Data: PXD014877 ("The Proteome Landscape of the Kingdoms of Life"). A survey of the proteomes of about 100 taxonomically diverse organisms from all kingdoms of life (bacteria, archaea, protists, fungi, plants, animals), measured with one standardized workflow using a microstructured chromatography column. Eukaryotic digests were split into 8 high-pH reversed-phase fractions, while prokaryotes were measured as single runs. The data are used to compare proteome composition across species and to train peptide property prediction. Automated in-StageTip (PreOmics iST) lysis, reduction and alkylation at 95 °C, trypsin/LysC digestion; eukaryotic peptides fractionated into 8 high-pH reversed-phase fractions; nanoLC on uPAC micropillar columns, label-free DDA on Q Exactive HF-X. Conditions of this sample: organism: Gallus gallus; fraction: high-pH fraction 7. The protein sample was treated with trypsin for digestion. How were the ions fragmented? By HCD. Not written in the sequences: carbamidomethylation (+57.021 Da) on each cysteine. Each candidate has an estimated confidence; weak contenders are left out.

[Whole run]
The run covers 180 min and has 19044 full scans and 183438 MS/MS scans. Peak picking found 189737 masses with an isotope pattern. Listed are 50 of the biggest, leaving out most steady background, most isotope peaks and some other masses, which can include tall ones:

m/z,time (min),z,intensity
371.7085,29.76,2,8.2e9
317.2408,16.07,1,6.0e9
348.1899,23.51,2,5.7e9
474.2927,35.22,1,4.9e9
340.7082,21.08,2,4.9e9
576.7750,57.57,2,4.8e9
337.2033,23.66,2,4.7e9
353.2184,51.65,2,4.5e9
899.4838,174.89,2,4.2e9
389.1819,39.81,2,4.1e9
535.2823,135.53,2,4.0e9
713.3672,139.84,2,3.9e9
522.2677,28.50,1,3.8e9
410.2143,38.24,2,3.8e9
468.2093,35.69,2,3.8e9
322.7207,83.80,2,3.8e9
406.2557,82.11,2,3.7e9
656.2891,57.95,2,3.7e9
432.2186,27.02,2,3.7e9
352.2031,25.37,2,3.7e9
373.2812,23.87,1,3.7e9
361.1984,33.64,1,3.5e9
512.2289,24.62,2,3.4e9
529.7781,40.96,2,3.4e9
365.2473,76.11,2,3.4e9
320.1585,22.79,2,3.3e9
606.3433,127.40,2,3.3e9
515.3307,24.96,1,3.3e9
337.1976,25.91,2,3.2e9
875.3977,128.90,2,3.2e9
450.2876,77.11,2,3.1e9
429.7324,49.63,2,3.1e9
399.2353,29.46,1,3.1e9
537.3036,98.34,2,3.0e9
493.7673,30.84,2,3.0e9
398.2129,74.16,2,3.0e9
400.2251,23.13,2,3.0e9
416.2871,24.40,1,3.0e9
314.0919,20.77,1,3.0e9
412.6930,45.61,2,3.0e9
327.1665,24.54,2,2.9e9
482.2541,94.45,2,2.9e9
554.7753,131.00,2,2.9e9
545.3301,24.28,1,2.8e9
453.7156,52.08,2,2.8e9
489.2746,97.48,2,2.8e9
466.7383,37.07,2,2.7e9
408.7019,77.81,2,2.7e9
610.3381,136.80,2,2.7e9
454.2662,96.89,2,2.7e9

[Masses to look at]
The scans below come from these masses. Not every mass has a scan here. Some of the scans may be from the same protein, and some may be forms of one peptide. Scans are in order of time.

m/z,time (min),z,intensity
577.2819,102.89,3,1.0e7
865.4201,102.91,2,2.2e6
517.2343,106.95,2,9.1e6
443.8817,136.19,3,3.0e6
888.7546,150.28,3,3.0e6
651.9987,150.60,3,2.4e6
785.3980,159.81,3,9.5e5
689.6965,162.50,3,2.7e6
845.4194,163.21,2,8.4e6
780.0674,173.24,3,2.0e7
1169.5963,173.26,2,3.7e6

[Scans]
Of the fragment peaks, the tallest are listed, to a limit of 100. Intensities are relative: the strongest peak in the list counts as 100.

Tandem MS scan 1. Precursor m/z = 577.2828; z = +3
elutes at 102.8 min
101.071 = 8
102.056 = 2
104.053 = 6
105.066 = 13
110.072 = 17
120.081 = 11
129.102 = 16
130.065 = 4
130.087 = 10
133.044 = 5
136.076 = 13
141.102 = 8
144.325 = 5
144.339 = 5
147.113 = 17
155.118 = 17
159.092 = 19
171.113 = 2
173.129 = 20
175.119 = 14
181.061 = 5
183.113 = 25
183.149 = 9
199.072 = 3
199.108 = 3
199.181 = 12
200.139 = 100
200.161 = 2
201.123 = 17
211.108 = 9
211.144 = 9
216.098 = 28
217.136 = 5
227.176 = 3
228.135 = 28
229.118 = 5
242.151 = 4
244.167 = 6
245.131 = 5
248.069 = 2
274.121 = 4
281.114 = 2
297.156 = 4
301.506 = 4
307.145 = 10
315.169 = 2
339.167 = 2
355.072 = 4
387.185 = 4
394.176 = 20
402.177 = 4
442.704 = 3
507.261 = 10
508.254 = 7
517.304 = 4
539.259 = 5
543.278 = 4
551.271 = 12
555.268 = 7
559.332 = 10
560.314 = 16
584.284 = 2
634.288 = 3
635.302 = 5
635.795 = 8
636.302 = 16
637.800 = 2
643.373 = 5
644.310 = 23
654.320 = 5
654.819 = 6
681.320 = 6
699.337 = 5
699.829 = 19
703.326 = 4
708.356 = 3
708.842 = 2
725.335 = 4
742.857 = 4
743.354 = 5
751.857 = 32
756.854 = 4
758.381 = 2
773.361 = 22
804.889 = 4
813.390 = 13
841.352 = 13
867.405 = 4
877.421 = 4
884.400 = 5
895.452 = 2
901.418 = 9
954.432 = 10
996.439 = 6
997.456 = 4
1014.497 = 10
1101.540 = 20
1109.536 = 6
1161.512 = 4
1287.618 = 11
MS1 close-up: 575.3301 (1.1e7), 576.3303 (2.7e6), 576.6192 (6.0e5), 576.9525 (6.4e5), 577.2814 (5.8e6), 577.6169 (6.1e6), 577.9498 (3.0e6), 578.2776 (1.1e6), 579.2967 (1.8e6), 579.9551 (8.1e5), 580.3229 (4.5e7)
Annotation:
imm Q	101.071
imm E	102.056
imm H	110.072
y1-H2O	129.102
y1-NH3	130.087
imm C(cam)	133.044
y1	147.113
imm W	159.092
int(LS-CO)	173.129
int(LS-H2O)	183.113
a2	200.139
int(LS)	201.123
b2-NH3	211.108
int(SQ)	216.098
b2	228.135
int(LQ)	242.151
y4-H2O++	245.131
int(SC)	248.069
int(WS)	274.121
b3-H2O	297.156
y2	307.145
b3	315.169
y6++	387.185
y3	394.176
int(SQW)	402.177
y7-NH3++	442.704
y4	507.261
int(LQHE)	508.254
b9-NH3++	539.259
y9++	551.271
y10-H2O++	635.302
y10-NH3++	635.795
y5	636.302
y10++	644.310
y11-H2O++	699.337
y11-NH3++	699.829
y12-H2O++	742.857
y12-NH3++	743.354
y12++	751.857
y6	773.361
y7-NH3	884.400
y7	901.418
y8	1014.497
y9	1101.540
y10	1287.618
First choice: NLSQWSLQHEISCK - confident

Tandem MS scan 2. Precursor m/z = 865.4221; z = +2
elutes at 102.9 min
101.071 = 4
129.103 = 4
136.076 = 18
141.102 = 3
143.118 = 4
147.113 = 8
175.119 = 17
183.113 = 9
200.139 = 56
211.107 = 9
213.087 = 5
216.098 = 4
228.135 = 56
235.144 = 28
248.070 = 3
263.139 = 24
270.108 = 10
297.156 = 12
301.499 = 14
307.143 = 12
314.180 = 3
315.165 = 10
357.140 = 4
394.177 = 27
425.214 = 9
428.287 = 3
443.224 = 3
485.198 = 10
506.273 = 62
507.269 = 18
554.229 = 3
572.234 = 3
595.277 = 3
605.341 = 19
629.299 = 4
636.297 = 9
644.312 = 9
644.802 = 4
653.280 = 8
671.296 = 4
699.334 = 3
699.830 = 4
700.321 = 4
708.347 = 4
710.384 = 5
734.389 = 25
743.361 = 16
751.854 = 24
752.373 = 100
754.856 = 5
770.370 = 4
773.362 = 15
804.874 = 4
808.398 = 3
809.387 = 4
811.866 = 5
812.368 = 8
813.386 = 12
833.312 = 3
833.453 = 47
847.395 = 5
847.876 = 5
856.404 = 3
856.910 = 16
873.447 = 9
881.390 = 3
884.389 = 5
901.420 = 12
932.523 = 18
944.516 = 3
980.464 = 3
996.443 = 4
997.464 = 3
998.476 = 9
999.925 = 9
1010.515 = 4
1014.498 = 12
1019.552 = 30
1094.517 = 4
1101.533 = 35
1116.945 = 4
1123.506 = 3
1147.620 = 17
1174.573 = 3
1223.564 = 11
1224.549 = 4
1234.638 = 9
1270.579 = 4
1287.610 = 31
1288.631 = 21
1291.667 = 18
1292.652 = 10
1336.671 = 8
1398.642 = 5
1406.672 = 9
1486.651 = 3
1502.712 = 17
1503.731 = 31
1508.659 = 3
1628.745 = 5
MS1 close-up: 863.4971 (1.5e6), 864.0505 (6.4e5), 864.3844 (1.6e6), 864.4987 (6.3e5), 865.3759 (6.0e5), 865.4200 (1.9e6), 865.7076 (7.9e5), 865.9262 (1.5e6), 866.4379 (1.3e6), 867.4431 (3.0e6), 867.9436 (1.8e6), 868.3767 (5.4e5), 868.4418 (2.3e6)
The same neutral mass as scan 1, at another charge and at about the same time. The peaks in common include scan 1's y5, y6, y7, y8, y9, y10, y10++ and y12++.
Annotation:
imm Q	101.071
y1-H2O	129.103
y1	147.113
a2	200.139
b2-NH3	211.107
b2	228.135
b3-H2O	297.156
y2	307.143
b3	315.165
y3	394.177
b4-H2O	425.214
b4	443.224
y4	507.269
b5	629.299
y5	636.297
y10++	644.312
y11-H2O++	699.334
y11-NH3++	699.830
y11++	708.347
y12++	751.854
y6	773.362
y13++	808.398
precursor-H2O++	856.404
precursor-NH3++	856.910
y7-NH3	884.389
y7	901.420
y8-NH3	997.464
y8	1014.498
b9	1094.517
y9	1101.533
b10	1223.564
y10-NH3	1270.579
y10	1287.610
b11	1336.671
y11-NH3	1398.642
b12-NH3	1406.672
y12	1502.712
First choice: NLSQWSLQHEISCK - confident

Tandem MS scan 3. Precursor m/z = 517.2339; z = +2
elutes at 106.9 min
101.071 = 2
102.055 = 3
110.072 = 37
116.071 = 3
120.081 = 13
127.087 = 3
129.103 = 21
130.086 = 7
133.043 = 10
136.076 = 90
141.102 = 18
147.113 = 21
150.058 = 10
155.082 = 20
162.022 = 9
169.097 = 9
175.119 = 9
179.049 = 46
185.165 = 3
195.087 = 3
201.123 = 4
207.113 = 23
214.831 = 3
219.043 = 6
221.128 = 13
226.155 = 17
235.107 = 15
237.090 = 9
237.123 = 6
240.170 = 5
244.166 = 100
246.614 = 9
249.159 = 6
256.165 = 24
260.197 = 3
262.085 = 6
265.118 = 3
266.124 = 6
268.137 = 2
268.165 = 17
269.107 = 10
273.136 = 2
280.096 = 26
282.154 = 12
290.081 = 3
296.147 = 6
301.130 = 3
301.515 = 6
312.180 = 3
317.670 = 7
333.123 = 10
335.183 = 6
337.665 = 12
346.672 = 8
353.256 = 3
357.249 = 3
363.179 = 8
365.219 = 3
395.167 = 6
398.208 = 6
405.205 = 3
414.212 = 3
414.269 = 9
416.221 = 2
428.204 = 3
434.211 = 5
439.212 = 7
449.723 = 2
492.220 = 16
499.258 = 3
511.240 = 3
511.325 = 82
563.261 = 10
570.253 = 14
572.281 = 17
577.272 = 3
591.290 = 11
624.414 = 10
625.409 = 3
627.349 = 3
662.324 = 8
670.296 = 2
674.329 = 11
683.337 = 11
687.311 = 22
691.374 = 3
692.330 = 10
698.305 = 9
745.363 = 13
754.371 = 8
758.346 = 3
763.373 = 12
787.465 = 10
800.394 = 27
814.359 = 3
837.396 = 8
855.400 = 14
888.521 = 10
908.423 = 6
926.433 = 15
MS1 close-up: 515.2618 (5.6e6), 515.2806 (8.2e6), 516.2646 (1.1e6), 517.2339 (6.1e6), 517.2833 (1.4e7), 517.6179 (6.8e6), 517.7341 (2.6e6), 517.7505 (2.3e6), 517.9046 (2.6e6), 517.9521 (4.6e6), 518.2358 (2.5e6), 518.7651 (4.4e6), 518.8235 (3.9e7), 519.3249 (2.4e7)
Annotation:
imm H	110.072
imm C(cam)	133.043
y1	179.049
y2-H2O	262.085
b2	269.107
y2	280.096
y3-H2O	333.123
b4	439.212
b5	570.253
b6	683.337
b7	754.371
First choice: HMGLMLATC - fairly confident

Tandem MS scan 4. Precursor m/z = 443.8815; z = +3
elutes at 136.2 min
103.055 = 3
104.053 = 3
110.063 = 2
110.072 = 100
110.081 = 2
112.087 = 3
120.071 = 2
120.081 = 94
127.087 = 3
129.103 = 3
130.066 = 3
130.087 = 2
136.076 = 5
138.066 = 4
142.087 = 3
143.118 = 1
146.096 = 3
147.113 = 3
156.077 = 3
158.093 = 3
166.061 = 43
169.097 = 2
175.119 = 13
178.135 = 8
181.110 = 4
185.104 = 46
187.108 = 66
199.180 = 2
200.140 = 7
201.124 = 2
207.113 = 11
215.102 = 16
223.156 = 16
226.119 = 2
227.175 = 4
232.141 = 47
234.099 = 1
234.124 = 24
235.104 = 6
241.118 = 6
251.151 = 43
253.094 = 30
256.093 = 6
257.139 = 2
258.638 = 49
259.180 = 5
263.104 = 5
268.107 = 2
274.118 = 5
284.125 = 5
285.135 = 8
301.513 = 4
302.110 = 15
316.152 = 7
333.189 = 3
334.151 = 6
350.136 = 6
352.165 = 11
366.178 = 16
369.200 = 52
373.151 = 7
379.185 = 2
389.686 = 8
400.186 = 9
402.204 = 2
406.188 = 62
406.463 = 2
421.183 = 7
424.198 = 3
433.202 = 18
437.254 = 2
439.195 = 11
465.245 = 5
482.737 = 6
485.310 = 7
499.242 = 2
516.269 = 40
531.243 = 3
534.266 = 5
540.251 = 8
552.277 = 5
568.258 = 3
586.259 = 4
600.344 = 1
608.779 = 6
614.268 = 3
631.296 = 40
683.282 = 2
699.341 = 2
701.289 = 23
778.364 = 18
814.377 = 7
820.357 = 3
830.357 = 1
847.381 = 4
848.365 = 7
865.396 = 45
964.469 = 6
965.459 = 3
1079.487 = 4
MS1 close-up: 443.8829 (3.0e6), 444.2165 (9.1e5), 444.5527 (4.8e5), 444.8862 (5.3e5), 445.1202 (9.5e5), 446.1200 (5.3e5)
Annotation:
imm H	110.072
imm R-NH3	112.087
imm F	120.081
y1-NH3	158.093
int(VS-H2O)	169.097
y1	175.119
y3++	185.104
int(VS)	187.108
int(DV)	215.102
a2	223.156
y2	232.141
b2	251.151
int(HD)	253.094
int(FH-CO)	257.139
y4++	258.638
int(FD)	263.104
int(FH)	285.135
y5++	316.152
int(SFD)	350.136
int(HDV)	352.165
b3	366.178
y3	369.200
y6++	389.686
y10+++	406.188
y7-H2O++	424.198
y7++	433.202
a4	437.254
int(HDVS)	439.195
b4	465.245
y8++	482.737
y4-NH3	499.242
y4	516.269
y9-H2O++	531.243
b5-H2O	534.266
y9++	540.251
b5	552.277
y10++	608.779
y5-NH3	614.268
y5	631.296
b6	699.341
y6	778.364
b7	814.377
y7-H2O	847.381
y7-NH3	848.365
y7	865.396
y8	964.469
y9	1079.487
First choice: IHDVSFDFHGR - confident

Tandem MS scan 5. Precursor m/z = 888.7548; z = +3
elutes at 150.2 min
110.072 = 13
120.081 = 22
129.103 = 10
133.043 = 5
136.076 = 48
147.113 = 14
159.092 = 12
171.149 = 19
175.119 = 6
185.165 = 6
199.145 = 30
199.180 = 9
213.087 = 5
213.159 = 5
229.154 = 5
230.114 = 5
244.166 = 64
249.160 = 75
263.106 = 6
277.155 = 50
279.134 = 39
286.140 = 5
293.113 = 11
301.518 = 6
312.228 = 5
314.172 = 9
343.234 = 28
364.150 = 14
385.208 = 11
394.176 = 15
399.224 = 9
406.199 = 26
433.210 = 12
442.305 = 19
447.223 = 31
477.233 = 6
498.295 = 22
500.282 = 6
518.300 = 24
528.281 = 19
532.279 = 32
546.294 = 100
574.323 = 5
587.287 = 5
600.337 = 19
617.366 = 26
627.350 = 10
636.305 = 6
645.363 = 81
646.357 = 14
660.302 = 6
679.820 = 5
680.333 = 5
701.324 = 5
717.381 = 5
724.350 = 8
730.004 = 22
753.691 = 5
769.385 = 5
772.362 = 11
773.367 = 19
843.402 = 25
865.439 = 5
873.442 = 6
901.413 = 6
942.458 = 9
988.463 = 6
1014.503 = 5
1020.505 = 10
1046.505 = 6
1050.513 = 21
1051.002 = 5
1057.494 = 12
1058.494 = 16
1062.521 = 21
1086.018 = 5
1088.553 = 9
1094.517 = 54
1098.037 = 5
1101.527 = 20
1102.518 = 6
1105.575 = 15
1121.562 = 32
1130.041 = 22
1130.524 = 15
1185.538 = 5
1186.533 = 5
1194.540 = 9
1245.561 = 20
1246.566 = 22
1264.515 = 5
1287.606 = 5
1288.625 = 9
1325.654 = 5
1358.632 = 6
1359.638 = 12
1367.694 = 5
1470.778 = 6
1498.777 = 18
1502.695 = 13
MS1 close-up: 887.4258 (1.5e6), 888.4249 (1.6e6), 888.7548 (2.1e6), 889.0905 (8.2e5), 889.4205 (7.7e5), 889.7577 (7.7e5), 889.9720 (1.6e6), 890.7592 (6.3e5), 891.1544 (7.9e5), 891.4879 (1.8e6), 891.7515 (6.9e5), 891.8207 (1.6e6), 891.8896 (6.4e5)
Compared with scan 2, this peptide measures about 934.41 Da heavier. Recurring here: scan 2's y3, y5, y6, y7, y8, y9, y10 and y12.
Annotation:
imm H	110.072
y1-H2O	129.103
imm C(cam)	133.043
imm Y	136.076
y1	147.113
imm W	159.092
a2	249.160
b2	277.155
int(YEA)	364.150
y3	394.176
b3	406.199
b4	477.233
y5	636.305
y19+++	753.691
y6	773.367
y7	901.413
y16++	988.463
y8	1014.503
y18-NH3++	1086.018
y18++	1094.517
y19-CH4SO++	1098.037
y9	1101.527
y19++	1130.041
y20-H2O++	1185.538
y20++	1194.540
y10	1287.606
b12-H2O	1359.638
y12	1502.695
First choice: IYEAPDVM[Oxidation]NLSQWSLQHEISCK - confident

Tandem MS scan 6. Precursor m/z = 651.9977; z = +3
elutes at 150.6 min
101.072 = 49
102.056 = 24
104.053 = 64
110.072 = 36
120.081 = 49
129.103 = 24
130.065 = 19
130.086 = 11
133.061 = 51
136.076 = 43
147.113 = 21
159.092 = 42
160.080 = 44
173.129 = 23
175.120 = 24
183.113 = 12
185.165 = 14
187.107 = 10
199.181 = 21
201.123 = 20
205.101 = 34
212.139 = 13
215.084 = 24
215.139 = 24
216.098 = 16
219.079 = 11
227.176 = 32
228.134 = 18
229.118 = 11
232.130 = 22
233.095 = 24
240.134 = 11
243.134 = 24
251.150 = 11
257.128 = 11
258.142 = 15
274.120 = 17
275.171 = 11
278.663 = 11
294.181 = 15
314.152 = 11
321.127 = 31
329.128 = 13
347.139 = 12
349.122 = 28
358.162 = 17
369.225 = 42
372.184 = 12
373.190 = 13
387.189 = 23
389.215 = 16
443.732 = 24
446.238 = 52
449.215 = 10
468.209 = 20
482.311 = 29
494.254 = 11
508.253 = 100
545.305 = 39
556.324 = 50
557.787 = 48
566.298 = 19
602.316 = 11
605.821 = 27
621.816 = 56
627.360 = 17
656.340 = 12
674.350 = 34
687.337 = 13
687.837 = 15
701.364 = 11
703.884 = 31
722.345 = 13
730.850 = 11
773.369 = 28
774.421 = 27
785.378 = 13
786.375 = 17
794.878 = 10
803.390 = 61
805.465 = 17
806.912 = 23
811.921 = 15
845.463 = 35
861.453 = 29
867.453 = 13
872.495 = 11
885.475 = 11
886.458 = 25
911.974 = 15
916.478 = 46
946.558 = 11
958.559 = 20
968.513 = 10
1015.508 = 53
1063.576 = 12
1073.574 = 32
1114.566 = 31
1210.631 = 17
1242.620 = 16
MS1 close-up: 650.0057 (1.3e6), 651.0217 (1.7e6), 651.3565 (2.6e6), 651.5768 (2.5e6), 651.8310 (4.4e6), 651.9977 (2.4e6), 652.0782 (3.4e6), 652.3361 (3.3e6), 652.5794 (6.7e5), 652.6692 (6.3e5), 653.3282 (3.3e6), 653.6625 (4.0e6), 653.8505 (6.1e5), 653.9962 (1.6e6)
Annotation:
imm M	104.053
imm H	110.072
imm F	120.081
y1	175.120
a2	205.101
b2-H2O	215.084
b2	233.095
y5++	278.663
b3-H2O	314.152
int(DPVH)	449.215
y5	556.324
y11++	605.821
y6	627.360
y13++	703.884
y7	774.421
y15++	811.921
y8	845.463
y16++	861.453
y17++	911.974
y9	958.559
y10	1073.574
y11	1210.631
First choice: MTVTDPVHDIAFAPNLGR - confident

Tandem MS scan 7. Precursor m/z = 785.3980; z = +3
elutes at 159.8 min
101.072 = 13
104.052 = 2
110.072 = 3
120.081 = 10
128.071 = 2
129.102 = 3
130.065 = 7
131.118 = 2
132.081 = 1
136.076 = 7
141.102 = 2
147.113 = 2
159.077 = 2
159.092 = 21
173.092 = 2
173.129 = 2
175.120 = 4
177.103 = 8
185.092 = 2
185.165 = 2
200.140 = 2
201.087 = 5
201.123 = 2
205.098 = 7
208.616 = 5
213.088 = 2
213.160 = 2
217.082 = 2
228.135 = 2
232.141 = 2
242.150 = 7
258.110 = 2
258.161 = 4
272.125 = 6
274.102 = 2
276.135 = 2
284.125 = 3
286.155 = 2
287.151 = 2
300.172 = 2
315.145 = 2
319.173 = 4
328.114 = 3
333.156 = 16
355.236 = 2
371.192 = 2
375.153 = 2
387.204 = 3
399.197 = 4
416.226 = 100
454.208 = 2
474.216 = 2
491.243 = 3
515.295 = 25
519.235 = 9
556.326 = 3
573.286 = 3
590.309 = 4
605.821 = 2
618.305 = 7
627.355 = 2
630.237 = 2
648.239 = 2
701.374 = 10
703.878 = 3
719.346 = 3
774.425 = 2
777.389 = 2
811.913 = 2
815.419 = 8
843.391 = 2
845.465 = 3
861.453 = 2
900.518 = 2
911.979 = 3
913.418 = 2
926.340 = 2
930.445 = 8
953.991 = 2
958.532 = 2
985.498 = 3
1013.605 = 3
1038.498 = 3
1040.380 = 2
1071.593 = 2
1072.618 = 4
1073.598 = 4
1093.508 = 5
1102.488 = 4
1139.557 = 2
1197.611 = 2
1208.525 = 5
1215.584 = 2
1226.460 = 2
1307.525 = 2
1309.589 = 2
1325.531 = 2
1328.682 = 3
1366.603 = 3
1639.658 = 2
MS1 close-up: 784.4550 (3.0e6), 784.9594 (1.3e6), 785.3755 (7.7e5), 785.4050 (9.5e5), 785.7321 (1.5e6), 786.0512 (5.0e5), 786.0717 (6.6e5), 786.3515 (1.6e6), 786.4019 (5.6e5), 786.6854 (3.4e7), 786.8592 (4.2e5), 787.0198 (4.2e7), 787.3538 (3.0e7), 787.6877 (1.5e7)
Compared with scan 6, this peptide measures about 400.20 Da heavier. Recurring here: that scan's y6, y7, y8, y11++, y13++, y15++, y16++ and y17++.
Annotation:
imm M	104.052
imm H	110.072
imm F	120.081
a2	173.092
y1	175.120
b2	201.087
y2	232.141
b3	272.125
y5	556.326
y11++	605.821
y6	627.355
y13++	703.878
y7	774.425
y15++	811.913
y8	845.465
y16++	861.453
y17++	911.979
y18++	985.498
First choice: AEALM[Oxidation]TVTDPVHDIAFAPNLGR - fairly confident

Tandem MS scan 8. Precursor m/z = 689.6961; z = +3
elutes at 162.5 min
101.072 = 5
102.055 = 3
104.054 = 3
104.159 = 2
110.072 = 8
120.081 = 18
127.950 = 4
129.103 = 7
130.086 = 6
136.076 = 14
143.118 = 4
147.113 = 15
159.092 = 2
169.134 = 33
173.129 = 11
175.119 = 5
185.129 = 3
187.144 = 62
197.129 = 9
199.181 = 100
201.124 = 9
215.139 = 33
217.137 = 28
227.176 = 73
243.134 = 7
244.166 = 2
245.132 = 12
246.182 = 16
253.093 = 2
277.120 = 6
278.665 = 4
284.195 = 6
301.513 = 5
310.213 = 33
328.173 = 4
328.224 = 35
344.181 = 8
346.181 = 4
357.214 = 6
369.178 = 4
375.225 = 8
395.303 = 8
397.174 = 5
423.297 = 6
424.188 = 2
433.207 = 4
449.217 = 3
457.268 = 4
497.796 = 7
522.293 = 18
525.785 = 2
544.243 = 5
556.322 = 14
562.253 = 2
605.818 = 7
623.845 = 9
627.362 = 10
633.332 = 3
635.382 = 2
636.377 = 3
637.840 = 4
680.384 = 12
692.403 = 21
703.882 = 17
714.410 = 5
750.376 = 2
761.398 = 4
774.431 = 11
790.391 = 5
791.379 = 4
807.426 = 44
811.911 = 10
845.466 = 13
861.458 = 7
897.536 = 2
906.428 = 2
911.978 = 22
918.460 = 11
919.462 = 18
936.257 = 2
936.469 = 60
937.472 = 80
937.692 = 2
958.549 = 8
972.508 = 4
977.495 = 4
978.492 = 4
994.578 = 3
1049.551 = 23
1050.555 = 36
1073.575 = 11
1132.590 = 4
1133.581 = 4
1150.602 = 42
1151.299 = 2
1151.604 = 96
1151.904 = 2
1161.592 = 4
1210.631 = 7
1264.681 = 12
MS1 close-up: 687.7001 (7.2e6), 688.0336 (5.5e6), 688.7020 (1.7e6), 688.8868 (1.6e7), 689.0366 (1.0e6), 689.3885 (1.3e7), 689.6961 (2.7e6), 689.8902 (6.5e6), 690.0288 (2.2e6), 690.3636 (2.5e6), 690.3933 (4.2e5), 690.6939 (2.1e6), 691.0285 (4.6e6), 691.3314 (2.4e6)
Relative to scan 6, the neutral mass is about 113.10 Da heavier. Shared peaks include scan 6's y9, y10, y11, y11++, y13++, y15++, y16++ and y17++. Moved by the same mass: that scan's b2 to 346.181 (b3 here).
Annotation:
imm M	104.054
imm H	110.072
imm F	120.081
y1	175.119
a2	217.137
b2	245.132
y5++	278.665
b3-H2O	328.173
b3	346.181
y5	556.322
y11++	605.818
y6	627.362
y13++	703.882
y14++	761.398
y7	774.431
y15++	811.911
y8	845.466
y16++	861.458
y17++	911.978
b17++	918.460
y9	958.549
y18++	977.495
y10	1073.575
y11	1210.631
First choice: LMTVTDPVHDIAFAPNLGR - confident

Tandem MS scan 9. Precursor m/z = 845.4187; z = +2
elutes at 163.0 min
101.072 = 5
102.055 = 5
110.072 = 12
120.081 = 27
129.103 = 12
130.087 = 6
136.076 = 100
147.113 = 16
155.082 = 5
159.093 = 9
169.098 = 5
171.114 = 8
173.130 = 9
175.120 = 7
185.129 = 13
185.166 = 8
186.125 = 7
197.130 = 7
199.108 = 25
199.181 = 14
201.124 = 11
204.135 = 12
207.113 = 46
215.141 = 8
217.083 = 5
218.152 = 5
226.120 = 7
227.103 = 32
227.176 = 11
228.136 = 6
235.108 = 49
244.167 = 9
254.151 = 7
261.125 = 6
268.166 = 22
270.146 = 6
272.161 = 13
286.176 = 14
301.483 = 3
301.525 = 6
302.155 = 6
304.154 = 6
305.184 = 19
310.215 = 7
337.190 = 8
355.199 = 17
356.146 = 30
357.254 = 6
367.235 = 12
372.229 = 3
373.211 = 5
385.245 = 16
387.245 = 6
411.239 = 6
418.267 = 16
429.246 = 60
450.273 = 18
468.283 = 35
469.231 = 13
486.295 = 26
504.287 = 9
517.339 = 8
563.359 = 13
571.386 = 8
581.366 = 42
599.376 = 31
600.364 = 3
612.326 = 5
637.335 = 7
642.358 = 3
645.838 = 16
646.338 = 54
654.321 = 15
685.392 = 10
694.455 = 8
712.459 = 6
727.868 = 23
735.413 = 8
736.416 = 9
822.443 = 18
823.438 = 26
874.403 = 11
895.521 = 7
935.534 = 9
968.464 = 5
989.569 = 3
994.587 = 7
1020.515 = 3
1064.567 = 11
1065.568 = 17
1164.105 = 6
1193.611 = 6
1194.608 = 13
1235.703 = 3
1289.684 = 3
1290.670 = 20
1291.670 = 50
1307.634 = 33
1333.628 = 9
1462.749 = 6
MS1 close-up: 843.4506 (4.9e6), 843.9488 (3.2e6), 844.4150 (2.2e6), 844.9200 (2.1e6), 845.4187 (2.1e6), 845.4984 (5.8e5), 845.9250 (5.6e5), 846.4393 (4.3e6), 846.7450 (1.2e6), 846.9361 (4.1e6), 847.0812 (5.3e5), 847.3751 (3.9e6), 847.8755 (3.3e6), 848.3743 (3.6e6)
Annotation: no assignments
First choice: no confident match

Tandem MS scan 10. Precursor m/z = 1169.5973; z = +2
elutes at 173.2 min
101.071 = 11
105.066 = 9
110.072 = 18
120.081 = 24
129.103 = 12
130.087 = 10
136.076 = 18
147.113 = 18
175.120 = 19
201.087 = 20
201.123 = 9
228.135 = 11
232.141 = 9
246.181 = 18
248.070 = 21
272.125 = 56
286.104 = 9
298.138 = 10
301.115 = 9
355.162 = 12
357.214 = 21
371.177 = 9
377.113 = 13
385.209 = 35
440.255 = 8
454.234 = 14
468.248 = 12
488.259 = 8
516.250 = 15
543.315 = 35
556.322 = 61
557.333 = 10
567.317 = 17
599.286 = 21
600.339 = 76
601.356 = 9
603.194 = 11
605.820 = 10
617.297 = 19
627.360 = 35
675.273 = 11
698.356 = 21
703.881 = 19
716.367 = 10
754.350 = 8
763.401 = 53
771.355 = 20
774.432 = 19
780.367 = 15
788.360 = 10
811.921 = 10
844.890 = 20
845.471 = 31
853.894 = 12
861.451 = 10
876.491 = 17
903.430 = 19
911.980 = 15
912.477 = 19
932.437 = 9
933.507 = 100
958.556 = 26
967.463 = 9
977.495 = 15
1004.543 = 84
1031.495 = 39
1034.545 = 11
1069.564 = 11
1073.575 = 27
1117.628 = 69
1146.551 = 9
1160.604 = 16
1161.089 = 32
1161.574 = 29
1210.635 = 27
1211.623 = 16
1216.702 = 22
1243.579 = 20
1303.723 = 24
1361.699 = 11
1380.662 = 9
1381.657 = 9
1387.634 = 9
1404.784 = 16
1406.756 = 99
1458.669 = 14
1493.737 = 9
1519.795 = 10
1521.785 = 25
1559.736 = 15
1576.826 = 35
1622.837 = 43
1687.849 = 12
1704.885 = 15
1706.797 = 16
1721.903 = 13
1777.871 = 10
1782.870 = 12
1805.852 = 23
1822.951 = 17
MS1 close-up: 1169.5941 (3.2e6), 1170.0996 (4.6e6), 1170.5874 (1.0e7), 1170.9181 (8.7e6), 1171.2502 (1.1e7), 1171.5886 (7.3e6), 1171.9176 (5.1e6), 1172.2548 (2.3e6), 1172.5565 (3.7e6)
Relative to scan 7, this peptide measures about 15.99 Da lighter. The peaks in common include scan 7's y6, y7, y8, y11++, y13++, y15++, y16++ and y17++. Moved by the same mass, divided by the ion's charge: that scan's y18++ to 977.495.
Annotation:
imm H	110.072
imm F	120.081
y1	175.120
b2	201.087
int(TV)	201.123
int(NL)	228.135
y2	232.141
b3	272.125
a4	357.214
b4	385.209
a5	488.259
b5	516.250
y5	556.322
b6-H2O	599.286
y11++	605.820
b6	617.297
y6	627.360
b7-H2O	698.356
y13++	703.881
b7	716.367
y7	774.432
y15++	811.921
y8	845.471
y16++	861.451
y17++	911.980
y17++ isotope	912.477
b9	932.437
y9	958.556
y18++	977.495
y20++	1069.564
y10	1073.575
precursor-H2O++	1160.604
precursor-NH3++	1161.089
y11	1210.635
b13	1380.662
b13 isotope	1381.657
y13	1406.756
b14	1493.737
y14	1521.785
y15	1622.837
y16-NH3	1704.885
y16	1721.903
b17	1782.870
y17	1822.951
First choice: AEALMTVTDPVHDIAFAPNLGR - confident

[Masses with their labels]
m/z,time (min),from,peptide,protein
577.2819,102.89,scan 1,NLSQWSLQHEISCK,SEH1L
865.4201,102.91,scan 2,NLSQWSLQHEISCK,SEH1L
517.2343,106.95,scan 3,HMGLMLATC,SEH1L
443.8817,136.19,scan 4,IHDVSFDFHGR,SEH1L
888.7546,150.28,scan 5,IYEAPDVM[Oxidation]NLSQWSLQHEISCK,SEH1L
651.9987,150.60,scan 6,MTVTDPVHDIAFAPNLGR,SEH1L
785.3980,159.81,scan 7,AEALM[Oxidation]TVTDPVHDIAFAPNLGR,SEH1L
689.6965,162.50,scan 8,LMTVTDPVHDIAFAPNLGR,SEH1L
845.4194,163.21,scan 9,unknown,-
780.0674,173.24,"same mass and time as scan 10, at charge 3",AEALMTVTDPVHDIAFAPNLGR,SEH1L
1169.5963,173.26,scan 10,AEALMTVTDPVHDIAFAPNLGR,SEH1L

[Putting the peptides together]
- Scans 1, 2, 3, 4, 5, 6, 7, 8 and 10: 7 peptides of SEH1 like nucleoporin (SEH1L, A0A8V0X4F6). These scans cover residues 15-25, 160-168, 176-197 and 247-268 of its 395 residues.